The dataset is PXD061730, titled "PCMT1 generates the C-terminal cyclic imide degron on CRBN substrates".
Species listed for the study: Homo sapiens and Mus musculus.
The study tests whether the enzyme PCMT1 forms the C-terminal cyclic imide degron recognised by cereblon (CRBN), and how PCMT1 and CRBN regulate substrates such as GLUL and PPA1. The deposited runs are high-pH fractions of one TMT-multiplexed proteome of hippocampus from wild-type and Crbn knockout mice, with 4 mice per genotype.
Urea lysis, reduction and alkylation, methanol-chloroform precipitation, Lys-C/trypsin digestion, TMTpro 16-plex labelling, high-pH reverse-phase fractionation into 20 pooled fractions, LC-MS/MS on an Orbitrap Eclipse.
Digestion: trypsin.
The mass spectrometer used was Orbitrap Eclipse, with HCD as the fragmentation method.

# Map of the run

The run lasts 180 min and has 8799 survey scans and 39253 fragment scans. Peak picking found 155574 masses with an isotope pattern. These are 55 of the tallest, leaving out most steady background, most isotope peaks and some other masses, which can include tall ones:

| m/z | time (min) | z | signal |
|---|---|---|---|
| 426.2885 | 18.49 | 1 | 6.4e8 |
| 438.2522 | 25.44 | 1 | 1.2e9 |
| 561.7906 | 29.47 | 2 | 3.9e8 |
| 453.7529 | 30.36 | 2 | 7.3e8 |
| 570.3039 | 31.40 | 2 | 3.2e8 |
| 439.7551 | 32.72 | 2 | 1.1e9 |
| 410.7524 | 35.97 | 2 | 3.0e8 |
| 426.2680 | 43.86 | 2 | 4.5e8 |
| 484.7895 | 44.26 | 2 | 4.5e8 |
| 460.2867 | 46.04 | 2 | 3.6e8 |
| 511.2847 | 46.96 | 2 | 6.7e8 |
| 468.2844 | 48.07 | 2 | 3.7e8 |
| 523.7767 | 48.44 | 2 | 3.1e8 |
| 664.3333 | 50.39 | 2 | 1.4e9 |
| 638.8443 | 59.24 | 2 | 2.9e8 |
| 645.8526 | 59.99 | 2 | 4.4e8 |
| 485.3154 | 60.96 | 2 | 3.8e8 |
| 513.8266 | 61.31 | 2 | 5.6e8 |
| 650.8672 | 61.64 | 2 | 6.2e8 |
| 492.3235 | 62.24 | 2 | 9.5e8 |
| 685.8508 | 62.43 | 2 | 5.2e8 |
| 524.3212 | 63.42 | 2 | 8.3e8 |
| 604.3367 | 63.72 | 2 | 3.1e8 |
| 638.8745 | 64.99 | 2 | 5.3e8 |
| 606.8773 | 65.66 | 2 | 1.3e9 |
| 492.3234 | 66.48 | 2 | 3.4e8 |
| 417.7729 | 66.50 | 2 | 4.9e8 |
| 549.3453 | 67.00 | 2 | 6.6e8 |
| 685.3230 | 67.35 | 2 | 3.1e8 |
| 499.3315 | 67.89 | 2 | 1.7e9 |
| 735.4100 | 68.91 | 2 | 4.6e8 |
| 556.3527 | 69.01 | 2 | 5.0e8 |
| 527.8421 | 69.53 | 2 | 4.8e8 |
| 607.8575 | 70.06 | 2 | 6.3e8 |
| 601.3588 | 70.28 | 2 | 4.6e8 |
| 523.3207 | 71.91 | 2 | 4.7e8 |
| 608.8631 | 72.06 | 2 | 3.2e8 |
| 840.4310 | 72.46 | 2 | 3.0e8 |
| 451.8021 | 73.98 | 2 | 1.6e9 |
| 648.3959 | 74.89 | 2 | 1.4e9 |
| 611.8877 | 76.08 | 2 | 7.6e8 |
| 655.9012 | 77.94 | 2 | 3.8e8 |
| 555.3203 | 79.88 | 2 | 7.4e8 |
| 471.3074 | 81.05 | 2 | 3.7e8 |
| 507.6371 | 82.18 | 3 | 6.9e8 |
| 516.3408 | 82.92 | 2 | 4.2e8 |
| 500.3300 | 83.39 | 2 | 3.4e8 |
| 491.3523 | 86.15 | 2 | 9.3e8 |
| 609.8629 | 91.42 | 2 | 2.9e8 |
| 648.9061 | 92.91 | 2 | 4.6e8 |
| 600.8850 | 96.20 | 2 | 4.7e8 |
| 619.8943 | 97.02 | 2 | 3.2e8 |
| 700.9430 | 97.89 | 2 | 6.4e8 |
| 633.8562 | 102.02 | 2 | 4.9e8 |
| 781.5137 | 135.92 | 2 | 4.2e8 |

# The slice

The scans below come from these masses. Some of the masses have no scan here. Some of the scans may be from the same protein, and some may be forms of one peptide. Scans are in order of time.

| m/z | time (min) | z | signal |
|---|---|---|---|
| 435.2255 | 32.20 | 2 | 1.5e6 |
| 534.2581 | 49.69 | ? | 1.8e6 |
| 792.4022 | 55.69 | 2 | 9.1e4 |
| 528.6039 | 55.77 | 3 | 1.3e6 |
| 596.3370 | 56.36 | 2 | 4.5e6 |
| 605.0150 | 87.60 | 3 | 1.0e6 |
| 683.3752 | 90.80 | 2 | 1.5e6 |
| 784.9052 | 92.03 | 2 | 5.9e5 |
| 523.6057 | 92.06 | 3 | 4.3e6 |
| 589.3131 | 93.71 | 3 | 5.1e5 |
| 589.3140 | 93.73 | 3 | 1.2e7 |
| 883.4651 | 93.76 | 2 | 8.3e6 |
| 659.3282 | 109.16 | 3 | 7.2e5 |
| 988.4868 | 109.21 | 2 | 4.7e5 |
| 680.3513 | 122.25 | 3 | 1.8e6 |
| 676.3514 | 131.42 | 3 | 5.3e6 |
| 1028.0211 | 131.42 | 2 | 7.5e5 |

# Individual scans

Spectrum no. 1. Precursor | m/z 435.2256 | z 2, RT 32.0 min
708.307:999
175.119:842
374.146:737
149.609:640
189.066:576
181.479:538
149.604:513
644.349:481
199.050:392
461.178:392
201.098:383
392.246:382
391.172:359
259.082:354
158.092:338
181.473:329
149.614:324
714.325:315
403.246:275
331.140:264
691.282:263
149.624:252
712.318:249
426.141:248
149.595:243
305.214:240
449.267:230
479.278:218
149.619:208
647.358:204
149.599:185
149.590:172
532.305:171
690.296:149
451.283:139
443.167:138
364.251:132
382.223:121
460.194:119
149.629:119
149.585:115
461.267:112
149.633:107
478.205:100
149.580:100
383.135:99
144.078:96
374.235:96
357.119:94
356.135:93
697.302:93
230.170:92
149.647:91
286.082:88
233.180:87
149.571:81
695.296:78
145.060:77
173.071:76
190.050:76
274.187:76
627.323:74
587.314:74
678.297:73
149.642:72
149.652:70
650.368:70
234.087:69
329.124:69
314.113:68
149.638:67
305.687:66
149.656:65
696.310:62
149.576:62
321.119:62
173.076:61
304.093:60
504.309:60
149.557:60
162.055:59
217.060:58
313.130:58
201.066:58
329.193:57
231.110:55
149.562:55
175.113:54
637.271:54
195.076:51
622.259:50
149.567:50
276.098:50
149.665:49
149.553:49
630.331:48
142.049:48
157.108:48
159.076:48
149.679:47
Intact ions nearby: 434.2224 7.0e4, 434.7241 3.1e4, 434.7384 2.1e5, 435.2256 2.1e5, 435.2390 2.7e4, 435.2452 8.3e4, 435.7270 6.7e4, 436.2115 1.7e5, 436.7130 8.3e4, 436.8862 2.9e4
Possible identities: not identified

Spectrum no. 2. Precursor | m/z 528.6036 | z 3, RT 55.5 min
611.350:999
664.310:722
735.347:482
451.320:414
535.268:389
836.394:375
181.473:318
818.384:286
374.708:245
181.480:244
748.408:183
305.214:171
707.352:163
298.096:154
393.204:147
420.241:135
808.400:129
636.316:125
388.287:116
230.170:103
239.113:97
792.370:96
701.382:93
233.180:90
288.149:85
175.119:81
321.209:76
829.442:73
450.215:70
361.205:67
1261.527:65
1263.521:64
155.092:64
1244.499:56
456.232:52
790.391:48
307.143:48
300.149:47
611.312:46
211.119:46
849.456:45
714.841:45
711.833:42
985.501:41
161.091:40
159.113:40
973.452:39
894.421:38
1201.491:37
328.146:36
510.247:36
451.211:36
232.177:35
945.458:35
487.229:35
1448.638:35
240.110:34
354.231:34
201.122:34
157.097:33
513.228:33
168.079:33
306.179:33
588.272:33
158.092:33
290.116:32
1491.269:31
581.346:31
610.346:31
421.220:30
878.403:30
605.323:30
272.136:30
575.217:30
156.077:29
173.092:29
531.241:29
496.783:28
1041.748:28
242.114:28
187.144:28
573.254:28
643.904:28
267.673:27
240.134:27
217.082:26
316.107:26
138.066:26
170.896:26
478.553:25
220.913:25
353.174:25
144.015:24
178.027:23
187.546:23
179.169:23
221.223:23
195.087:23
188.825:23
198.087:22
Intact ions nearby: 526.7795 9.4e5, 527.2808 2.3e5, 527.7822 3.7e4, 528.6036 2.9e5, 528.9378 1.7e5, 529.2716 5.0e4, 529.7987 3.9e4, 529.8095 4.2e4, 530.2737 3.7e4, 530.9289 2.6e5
Possible identities:
1. [TMTpro]-DDEATHC[Carbamidomethyl]K[TMTpro] (secure, 99%)
Source protein: RUN and FYVE domain-containing protein 1 (Rufy1, Q8BIJ7)
Labelled peaks:
173.092  int. AT
211.119  int. TH-28
239.113  int. TH
298.096  int. HC[Carbamidomethyl]
305.214  cleaved tag
306.179  y2^2
374.708  y3^2
420.241  b1
451.320  y1
487.229  b6^2
535.268  b2
611.350  y2
636.316  a3
664.310  b3
707.352  a4
735.347  b4
748.408  y3
808.400  a5
818.384  b5-18
836.394  b5
849.456  y4
945.458  a6
973.452  b6

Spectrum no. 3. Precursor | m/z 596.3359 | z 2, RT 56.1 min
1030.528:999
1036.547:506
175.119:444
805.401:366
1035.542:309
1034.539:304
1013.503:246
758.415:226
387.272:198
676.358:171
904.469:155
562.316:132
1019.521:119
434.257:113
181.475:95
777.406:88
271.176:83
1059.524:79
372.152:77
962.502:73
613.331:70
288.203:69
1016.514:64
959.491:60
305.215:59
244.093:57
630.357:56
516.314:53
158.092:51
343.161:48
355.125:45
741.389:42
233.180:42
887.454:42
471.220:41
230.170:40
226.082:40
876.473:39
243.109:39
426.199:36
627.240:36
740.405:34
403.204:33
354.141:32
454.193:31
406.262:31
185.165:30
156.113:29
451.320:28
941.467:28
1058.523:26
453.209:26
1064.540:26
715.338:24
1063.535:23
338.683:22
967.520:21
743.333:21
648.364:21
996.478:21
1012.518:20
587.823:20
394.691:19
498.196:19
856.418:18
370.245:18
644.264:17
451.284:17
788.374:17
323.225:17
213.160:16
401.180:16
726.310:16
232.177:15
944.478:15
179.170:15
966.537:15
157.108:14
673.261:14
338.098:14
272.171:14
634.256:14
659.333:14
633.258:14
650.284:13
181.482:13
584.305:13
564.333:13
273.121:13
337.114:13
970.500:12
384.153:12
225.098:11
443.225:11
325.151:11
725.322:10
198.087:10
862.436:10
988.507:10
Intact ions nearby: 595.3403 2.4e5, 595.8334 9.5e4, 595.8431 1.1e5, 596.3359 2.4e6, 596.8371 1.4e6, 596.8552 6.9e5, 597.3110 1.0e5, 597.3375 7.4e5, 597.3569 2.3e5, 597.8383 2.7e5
Possible identities:
1. [TMTpro]-EQNEVIR (secure, 99%)
Source protein: RUN and FYVE domain-containing protein 1 (Rufy1, Q8BIJ7)
Labelled peaks:
157.108  y1-18
158.092  y1-17
175.119  y1
271.176  y2-17
288.203  y2
305.215  cleaved tag
325.151  int. NEV-18
343.161  int. NEV
354.141  int. QNE-18
370.245  y3-17
372.152  int. QNE
387.272  y3
406.262  a1
434.257  b1
471.220  int. QNEV
516.314  y4
562.316  b2
587.823  prec-17^2
613.331  y5-17
630.357  y5
648.364  a3
659.333  b3-17
676.358  b3
740.405  y6-18
741.389  y6-17
758.415  y6
777.406  a4
788.374  b4-17
805.401  b4
876.473  a5
904.469  b5

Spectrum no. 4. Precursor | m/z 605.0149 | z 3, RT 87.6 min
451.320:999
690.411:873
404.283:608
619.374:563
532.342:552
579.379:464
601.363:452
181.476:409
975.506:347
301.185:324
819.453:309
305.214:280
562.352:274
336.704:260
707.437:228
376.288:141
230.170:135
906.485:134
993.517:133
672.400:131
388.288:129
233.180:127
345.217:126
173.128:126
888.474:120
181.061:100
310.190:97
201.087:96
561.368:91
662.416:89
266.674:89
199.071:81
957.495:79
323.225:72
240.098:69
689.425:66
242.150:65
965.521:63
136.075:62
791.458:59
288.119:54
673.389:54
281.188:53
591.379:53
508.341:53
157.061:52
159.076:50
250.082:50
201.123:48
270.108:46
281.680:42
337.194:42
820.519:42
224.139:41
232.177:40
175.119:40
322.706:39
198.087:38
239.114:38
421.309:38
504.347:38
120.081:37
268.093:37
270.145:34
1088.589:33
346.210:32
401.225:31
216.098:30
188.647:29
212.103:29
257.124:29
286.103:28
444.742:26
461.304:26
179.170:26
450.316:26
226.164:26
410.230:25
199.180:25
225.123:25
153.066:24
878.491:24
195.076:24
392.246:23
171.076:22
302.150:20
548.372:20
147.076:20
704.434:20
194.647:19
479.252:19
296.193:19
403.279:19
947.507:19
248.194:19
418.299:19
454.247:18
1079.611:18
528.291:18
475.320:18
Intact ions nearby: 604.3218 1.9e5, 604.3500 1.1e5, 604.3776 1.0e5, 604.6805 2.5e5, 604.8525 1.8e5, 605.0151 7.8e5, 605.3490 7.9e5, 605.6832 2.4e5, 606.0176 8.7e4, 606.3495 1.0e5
Possible identities:
1. [TMTpro]-VQSAESSLQQK[TMTpro] (secure, 99%)
Source protein: RUN and FYVE domain-containing protein 1 (Rufy1, Q8BIJ7)
Labelled peaks:
159.076  int. SA
173.128  int. SL-28
198.087  int. QS-18
201.087  int. AE
201.123  int. SL
216.098  int. QS
226.164  y1^2
242.150  int. LQ
257.124  int. QQ
270.108  int. SAE-18
281.680  y2-17^2
288.119  int. SAE
305.214  cleaved tag
376.288  a1
404.283  b1
451.320  y1
504.347  a2
532.342  b2
561.368  y2-18
562.352  y2-17
579.379  y2
591.379  a3
601.363  b3-18
619.374  b3
662.416  a4
672.400  b4-18
673.389  b4-17
689.425  y3-18
690.411  b4
707.437  y3
791.458  a5
819.453  b5
820.519  y4
878.491  a6
888.474  b6-18
906.485  b6
965.521  a7
975.506  b7-18
993.517  b7
1088.589  b8-18

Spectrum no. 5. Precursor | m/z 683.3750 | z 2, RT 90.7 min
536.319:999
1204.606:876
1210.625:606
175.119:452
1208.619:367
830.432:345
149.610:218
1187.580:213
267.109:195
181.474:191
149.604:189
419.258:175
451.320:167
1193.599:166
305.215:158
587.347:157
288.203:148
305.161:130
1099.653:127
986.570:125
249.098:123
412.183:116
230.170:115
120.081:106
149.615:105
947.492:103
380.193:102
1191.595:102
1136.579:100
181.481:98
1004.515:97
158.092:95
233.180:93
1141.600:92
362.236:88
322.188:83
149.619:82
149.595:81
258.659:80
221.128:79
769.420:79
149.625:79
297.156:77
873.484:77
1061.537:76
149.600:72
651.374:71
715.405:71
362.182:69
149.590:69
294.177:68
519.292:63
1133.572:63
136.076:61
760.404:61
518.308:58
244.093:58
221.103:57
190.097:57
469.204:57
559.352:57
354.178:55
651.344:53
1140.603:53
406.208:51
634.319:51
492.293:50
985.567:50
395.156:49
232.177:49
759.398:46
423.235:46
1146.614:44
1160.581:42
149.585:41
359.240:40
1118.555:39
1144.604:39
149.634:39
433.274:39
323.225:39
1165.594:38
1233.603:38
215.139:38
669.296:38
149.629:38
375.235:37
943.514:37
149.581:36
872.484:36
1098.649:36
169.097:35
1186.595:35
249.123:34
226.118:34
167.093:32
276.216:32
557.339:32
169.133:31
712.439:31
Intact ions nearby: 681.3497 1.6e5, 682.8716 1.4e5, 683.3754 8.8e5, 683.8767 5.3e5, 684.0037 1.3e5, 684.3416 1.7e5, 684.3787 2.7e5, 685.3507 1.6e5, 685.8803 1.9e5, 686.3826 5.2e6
Possible identities:
1. [TMTpro]-GGPAQDLTFR (secure, 99%)
Source protein: Chondroitin sulfate proteoglycan 4 (Cspg4, Q8VHY0)
Labelled peaks:
120.081  imm. F
158.092  y1-17
175.119  y1
226.118  int. GPA
297.156  int. PAQ
305.161  y2-17
305.215  cleaved tag
322.188  y2
354.178  int. GPAQ
362.236  b1
406.208  y3-17
412.183  int. PAQD
419.258  b2
423.235  y3
518.308  y4-18
519.292  y4-17
536.319  y4
559.352  a4
587.347  b4
634.319  y5-17
651.344  y5
715.405  b5
830.432  b6
943.514  b7
947.492  y8
1004.515  y9

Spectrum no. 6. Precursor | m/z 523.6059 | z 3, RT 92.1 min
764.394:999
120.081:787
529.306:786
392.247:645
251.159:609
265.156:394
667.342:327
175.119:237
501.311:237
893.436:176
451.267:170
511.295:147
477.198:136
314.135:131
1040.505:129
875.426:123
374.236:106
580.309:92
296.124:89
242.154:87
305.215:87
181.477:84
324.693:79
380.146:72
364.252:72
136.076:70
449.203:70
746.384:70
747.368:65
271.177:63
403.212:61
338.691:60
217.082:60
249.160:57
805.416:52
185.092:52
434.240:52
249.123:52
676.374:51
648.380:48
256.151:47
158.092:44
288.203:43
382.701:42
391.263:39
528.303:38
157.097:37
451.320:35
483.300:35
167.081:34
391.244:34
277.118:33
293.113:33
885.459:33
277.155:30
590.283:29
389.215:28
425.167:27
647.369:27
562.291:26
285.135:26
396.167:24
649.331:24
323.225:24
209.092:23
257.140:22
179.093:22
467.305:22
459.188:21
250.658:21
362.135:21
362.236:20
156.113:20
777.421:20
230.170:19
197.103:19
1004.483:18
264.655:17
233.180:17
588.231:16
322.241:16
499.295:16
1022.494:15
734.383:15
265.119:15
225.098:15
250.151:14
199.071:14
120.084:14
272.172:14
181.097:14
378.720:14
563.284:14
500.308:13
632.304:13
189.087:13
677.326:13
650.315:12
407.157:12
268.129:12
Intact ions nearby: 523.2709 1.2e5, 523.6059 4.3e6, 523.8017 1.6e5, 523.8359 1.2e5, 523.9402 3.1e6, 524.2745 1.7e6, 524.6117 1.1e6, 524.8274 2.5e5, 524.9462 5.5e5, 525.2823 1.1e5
Possible identities:
1. [TMTpro]-SHFEPSEYIR (secure, 99%)
Source protein: Aconitate hydratase, mitochondrial (Aco2, Q99KI0)
Labelled peaks:
120.081  imm. F
136.076  imm. Y
157.097  int. PS-28
158.092  y1-17
167.081  int. PS-18
175.119  y1
185.092  int. PS
189.087  int. SE-28
199.071  int. SE-18
217.082  int. SE
249.123  int. FE-28
249.160  int. YI-28
256.151  b2-18^2
257.140  int. HF-28
265.119  int. EY-28
265.156  b2^2
271.177  y2-17
277.118  int. FE
277.155  int. YI
285.135  int. HF
288.203  y2
293.113  int. EY
296.124  int. EPS-18
305.215  cleaved tag
314.135  int. EPS
338.691  b3^2
362.135  int. SEY-18
364.252  a1
380.146  int. SEY
382.701  y6^2
392.247  b1
403.212  b4^2
434.240  y3-17
451.267  y3
477.198  int. PSEY
501.311  a2
511.295  b2-18
529.306  b2
563.284  y4-17
580.309  y4
590.283  int. PSEYI
632.304  b8-18^2
648.380  a3
649.331  y5-18
650.315  y5-17
667.342  y5
676.374  b3
746.384  y6-18
747.368  y6-17
764.394  y6
777.421  a4
805.416  b4
875.426  y7-18
893.436  y7
1022.494  y8-18
1040.505  y8

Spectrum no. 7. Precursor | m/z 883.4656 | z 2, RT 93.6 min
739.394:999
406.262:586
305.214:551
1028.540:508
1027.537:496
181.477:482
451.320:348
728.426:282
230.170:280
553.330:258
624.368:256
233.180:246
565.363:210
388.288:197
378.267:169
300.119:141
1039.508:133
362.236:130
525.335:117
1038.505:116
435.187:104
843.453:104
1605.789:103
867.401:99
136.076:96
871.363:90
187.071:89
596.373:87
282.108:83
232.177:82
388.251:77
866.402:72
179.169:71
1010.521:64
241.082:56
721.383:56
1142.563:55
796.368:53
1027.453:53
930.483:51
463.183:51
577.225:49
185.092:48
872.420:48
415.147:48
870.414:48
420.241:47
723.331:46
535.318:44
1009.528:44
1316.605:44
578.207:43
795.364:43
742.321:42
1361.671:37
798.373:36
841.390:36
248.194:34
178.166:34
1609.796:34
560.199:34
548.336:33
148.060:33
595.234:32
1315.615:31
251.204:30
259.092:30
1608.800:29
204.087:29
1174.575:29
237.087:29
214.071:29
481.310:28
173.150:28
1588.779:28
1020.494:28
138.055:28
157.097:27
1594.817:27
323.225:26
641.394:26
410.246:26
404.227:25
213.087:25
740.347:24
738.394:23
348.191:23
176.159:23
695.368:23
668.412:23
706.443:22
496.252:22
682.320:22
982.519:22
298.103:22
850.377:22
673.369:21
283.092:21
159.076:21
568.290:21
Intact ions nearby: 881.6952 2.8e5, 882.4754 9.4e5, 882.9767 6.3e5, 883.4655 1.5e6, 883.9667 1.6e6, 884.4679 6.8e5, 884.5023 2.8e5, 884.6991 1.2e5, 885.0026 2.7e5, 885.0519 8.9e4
Possible identities:
1. [TMTpro]-TFADPSDYNK[TMTpro] (secure, 99%)
Source protein: Aconitate hydratase, mitochondrial (Aco2, Q99KI0)
Labelled peaks:
136.076  imm. Y
157.097  int. PS-28
159.076  int. AD-28
185.092  int. PS
187.071  int. AD
213.087  int. DP
282.108  int. DPS-18
300.119  int. DPS
305.214  cleaved tag
378.267  a1
406.262  b1
415.147  int. DPSD
451.320  y1
463.183  int. PSDY
525.335  a2
535.318  b2-18
548.336  y2-17
553.330  b2
565.363  y2
577.225  int. PSDYN
596.373  a3
624.368  b3
721.383  b4-18
728.426  y3
739.394  b4
843.453  y4
930.483  y5
1009.528  y6-18
1020.494  b7-18
1027.537  y6
1028.540  y6 isotope
1038.505  b7
1039.508  b7 isotope
1142.563  y7
1315.615  b9

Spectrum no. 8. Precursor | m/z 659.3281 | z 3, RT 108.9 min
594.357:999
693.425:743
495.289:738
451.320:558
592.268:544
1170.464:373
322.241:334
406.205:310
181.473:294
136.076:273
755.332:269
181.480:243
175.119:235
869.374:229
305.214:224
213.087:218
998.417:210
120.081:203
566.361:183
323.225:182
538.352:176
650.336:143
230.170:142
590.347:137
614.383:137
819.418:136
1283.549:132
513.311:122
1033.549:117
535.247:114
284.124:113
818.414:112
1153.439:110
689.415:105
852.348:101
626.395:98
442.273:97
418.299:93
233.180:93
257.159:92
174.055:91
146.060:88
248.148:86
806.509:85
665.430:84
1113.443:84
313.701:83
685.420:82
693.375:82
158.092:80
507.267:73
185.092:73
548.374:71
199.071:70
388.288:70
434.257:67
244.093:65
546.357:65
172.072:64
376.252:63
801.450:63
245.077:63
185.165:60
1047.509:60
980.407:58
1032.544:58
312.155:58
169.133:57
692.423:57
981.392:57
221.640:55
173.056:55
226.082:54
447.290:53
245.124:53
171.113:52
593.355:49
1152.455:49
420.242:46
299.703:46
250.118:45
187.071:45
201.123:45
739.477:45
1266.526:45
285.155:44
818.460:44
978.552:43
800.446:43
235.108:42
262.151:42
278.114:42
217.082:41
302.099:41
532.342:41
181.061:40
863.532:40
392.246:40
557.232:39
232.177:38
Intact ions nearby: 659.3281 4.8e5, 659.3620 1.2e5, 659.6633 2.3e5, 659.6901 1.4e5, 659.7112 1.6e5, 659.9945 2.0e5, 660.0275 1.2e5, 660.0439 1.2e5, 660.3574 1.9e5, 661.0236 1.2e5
Possible identities:
1. [TMTpro]-W[Trp->Kynurenin]VVIGDENYGEGSSR (probable, 90%)
Source protein: Aconitate hydratase, mitochondrial (Aco2, Q99KI0)
Labelled peaks:
136.076  imm. Y
158.092  y1-17
171.113  int. IG
173.056  int. GD
175.119  y1
187.071  int. GE
217.082  int. DE-28
226.082  int. EN-18
244.093  int. EN
245.077  int. DE
245.124  y2-17
250.118  int. NY-28
262.151  y2
278.114  int. NY
302.099  int. GDE
305.214  cleaved tag
406.205  y4
495.289  b1
535.247  y5
566.361  a2
592.268  y6
594.357  b2
665.430  a3
693.425  b3
755.332  y7
806.509  b4
852.348  y8-17
863.532  b5
869.374  y8
978.552  b6
980.407  y9-18
981.392  y9-17
998.417  y9
1113.443  y10
1152.455  y11-18
1153.439  y11-17
1170.464  y11
1266.526  y12-17
1283.549  y12

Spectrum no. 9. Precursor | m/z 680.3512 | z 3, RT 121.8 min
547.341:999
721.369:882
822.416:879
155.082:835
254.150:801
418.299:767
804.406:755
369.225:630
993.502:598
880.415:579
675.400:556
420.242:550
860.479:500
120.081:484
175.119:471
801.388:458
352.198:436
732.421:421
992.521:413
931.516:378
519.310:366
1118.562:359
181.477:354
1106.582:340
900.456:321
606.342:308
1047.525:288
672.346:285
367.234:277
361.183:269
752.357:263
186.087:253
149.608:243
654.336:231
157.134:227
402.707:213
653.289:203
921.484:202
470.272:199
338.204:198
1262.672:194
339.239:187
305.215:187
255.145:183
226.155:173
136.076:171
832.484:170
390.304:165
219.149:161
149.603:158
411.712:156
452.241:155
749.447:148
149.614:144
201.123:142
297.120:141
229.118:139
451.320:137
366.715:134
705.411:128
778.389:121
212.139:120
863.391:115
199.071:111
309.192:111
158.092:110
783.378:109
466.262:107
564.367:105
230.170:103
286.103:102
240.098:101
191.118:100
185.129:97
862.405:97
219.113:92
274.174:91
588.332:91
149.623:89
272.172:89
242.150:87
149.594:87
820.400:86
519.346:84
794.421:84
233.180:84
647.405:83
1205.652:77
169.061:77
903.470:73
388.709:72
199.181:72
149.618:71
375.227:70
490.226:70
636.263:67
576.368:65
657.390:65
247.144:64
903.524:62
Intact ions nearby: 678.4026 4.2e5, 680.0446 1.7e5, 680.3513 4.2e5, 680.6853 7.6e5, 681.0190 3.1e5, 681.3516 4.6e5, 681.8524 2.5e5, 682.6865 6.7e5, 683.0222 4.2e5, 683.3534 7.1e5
Possible identities:
1. [TMTpro]-DVSDTVAFVEW[Oxidation]TPPR (probable, 90%)
Source protein: Tenascin-R (Tnr, Q8BYI9)
Labelled peaks:
120.081  imm. F
158.092  y1-17
175.119  y1
255.145  y2-17
272.172  y2
305.215  cleaved tag
352.198  y3-17
369.225  y3
420.242  b1
470.272  y4
519.310  b2
588.332  b3-18
606.342  b3
654.336  y5-18
672.346  y5
721.369  b4
752.357  y13-17^2
783.378  y6-18
794.421  a5
801.388  y6
804.406  b5-18
822.416  b5
900.456  y7
903.470  b6-18
921.484  b6
992.521  b7
1047.525  y8
1118.562  y9

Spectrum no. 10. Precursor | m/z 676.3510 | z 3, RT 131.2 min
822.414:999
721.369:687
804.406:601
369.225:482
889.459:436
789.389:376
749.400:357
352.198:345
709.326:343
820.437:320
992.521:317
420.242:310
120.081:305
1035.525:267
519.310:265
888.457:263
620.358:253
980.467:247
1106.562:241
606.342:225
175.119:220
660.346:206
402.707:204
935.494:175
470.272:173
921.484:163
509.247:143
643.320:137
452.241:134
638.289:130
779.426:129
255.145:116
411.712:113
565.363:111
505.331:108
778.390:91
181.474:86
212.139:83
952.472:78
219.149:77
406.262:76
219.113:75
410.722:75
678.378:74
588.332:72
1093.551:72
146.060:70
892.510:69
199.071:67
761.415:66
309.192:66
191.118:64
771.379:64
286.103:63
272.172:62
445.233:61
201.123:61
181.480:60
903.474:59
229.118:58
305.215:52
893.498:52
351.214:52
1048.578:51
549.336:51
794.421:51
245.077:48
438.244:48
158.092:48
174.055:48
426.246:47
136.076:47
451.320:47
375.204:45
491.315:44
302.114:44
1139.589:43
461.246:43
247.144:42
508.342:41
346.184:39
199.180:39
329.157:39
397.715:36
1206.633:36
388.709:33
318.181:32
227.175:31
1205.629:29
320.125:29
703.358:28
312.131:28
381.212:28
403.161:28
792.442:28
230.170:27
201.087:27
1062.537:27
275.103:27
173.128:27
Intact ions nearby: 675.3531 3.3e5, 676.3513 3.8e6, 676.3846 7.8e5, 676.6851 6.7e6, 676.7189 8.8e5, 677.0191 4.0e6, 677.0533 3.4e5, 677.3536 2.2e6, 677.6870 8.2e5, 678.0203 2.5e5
Relative to scan 9, the neutral mass is about 12.00 Da lighter. Recurring here: that scan's b4, b5, b6, b7, y1, y2, y3 and y4. Moved by the same mass: that scan's y5 to 660.346, y6 to 789.389, y7 to 888.457, y8 to 1035.525, y9 to 1106.562.
Possible identities:
1. [TMTpro]-DVSDTVAFVEW[Trp->Kynurenin]TPPR (probable, 90%)
Source protein: Tenascin-R (Tnr, Q8BYI9)
Labelled peaks:
120.081  imm. F
158.092  y1-17
173.128  int. TV-28
175.119  y1
191.118  int. AF-28
201.123  int. TV
219.113  int. AF
219.149  int. FV-28
229.118  int. VE
247.144  int. FV
255.145  y2-17
272.172  y2
302.114  int. EW[Trp->Kynurenin]-18
305.215  cleaved tag
318.181  int. VAF
320.125  int. EW[Trp->Kynurenin]
351.214  y3-18
352.198  y3-17
369.225  y3
420.242  b1
470.272  y4
491.315  a2
519.310  b2
588.332  b3-18
606.342  b3
643.320  y5-17
660.346  y5
703.358  b4-18
721.369  b4
771.379  y6-18
789.389  y6
794.421  a5
804.406  y14^2
822.414  b5
888.457  y7
903.474  b6-18
921.484  b6
992.521  b7
1035.525  y8
1106.562  y9
1139.589  b8
1205.629  y10
1206.633  y10 isotope

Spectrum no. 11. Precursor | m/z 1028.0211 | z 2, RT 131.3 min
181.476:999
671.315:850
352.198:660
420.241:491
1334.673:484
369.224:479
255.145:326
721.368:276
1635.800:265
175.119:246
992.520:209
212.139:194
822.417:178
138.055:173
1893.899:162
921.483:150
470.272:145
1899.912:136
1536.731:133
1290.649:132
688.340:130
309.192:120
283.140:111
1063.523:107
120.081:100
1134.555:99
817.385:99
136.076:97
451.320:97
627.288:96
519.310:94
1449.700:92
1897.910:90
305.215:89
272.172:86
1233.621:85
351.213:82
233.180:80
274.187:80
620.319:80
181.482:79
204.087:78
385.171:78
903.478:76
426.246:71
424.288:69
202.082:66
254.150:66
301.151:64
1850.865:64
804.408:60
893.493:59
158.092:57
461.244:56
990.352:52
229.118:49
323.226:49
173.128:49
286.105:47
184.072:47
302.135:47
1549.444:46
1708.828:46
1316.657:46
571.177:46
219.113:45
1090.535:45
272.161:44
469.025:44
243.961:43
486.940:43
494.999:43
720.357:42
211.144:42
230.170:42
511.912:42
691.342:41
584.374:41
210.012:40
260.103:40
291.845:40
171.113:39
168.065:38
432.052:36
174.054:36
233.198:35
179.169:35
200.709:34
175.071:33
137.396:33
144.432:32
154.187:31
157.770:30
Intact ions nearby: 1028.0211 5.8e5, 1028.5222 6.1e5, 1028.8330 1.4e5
Relative to scan 9, this peptide measures about 16.00 Da heavier. Recurring here: scan 9's b4, b5, b6, b7, y1, y2, y3 and y4. Shifted by that mass: that scan's y5 to 688.340, y6 to 817.385, y8 to 1063.523, y9 to 1134.555.
Possible identities:
1. [TMTpro]-DVSDTVAFVEW[Dioxidation]TPPR (probable, 90%)
Source protein: Tenascin-R (Tnr, Q8BYI9)
Labelled peaks:
120.081  imm. F
158.092  y1-17
171.113  int. VA
175.119  y1
219.113  int. AF
229.118  int. VE
254.150  int. TVA-18
255.145  y2-17
272.161  int. TVA
272.172  y2
302.135  int. VSD
305.215  cleaved tag
351.213  y3-18
352.198  y3-17
369.224  y3
420.241  b1
470.272  y4
519.310  b2
671.315  y5-17
688.340  y5
721.368  b4
804.408  b5-18
817.385  y6
822.417  b5
893.493  a6
903.478  b6-18
921.483  b6
992.520  b7
1063.523  y8
1134.555  y9
1233.621  y10
1316.657  y11-18
1334.673  y11
1449.700  y12
1536.731  y13
1635.800  y14

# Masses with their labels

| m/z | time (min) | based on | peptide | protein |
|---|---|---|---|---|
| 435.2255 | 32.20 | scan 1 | unknown | - |
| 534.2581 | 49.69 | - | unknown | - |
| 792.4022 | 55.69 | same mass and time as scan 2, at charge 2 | [TMTpro]-DDEATHC[Carbamidomethyl]K[TMTpro] | Rufy1 |
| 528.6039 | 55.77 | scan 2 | [TMTpro]-DDEATHC[Carbamidomethyl]K[TMTpro] | Rufy1 |
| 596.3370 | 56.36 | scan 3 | [TMTpro]-EQNEVIR | Rufy1 |
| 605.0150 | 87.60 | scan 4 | [TMTpro]-VQSAESSLQQK[TMTpro] | Rufy1 |
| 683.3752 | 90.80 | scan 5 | [TMTpro]-GGPAQDLTFR | Cspg4 |
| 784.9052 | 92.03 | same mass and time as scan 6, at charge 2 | [TMTpro]-SHFEPSEYIR | Aco2 |
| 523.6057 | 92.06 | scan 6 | [TMTpro]-SHFEPSEYIR | Aco2 |
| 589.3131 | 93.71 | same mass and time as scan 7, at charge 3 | [TMTpro]-TFADPSDYNK[TMTpro] | Aco2 |
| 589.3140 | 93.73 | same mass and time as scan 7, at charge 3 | [TMTpro]-TFADPSDYNK[TMTpro] | Aco2 |
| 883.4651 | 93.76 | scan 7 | [TMTpro]-TFADPSDYNK[TMTpro] | Aco2 |
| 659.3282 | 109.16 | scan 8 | [TMTpro]-W[Trp->Kynurenin]VVIGDENYGEGSSR | Aco2 |
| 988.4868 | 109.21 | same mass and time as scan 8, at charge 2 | [TMTpro]-W[Trp->Kynurenin]VVIGDENYGEGSSR | Aco2 |
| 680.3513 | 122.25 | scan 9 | [TMTpro]-DVSDTVAFVEW[Oxidation]TPPR | Tnr |
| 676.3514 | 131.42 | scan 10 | [TMTpro]-DVSDTVAFVEW[Trp->Kynurenin]TPPR | Tnr |
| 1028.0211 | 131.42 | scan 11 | [TMTpro]-DVSDTVAFVEW[Dioxidation]TPPR | Tnr |

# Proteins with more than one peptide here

- Scans 2, 3 and 4: 3 peptides of RUN and FYVE domain-containing protein 1 (Rufy1, Q8BIJ7). These scans cover residues 366-372, 474-484 and 646-653 of its 712 residues.
- Scans 6, 7 and 8: 3 peptides of Aconitate hydratase, mitochondrial (Aco2, Q99KI0). These scans cover residues 35-44, 657-671 and 708-717 of its 780 residues.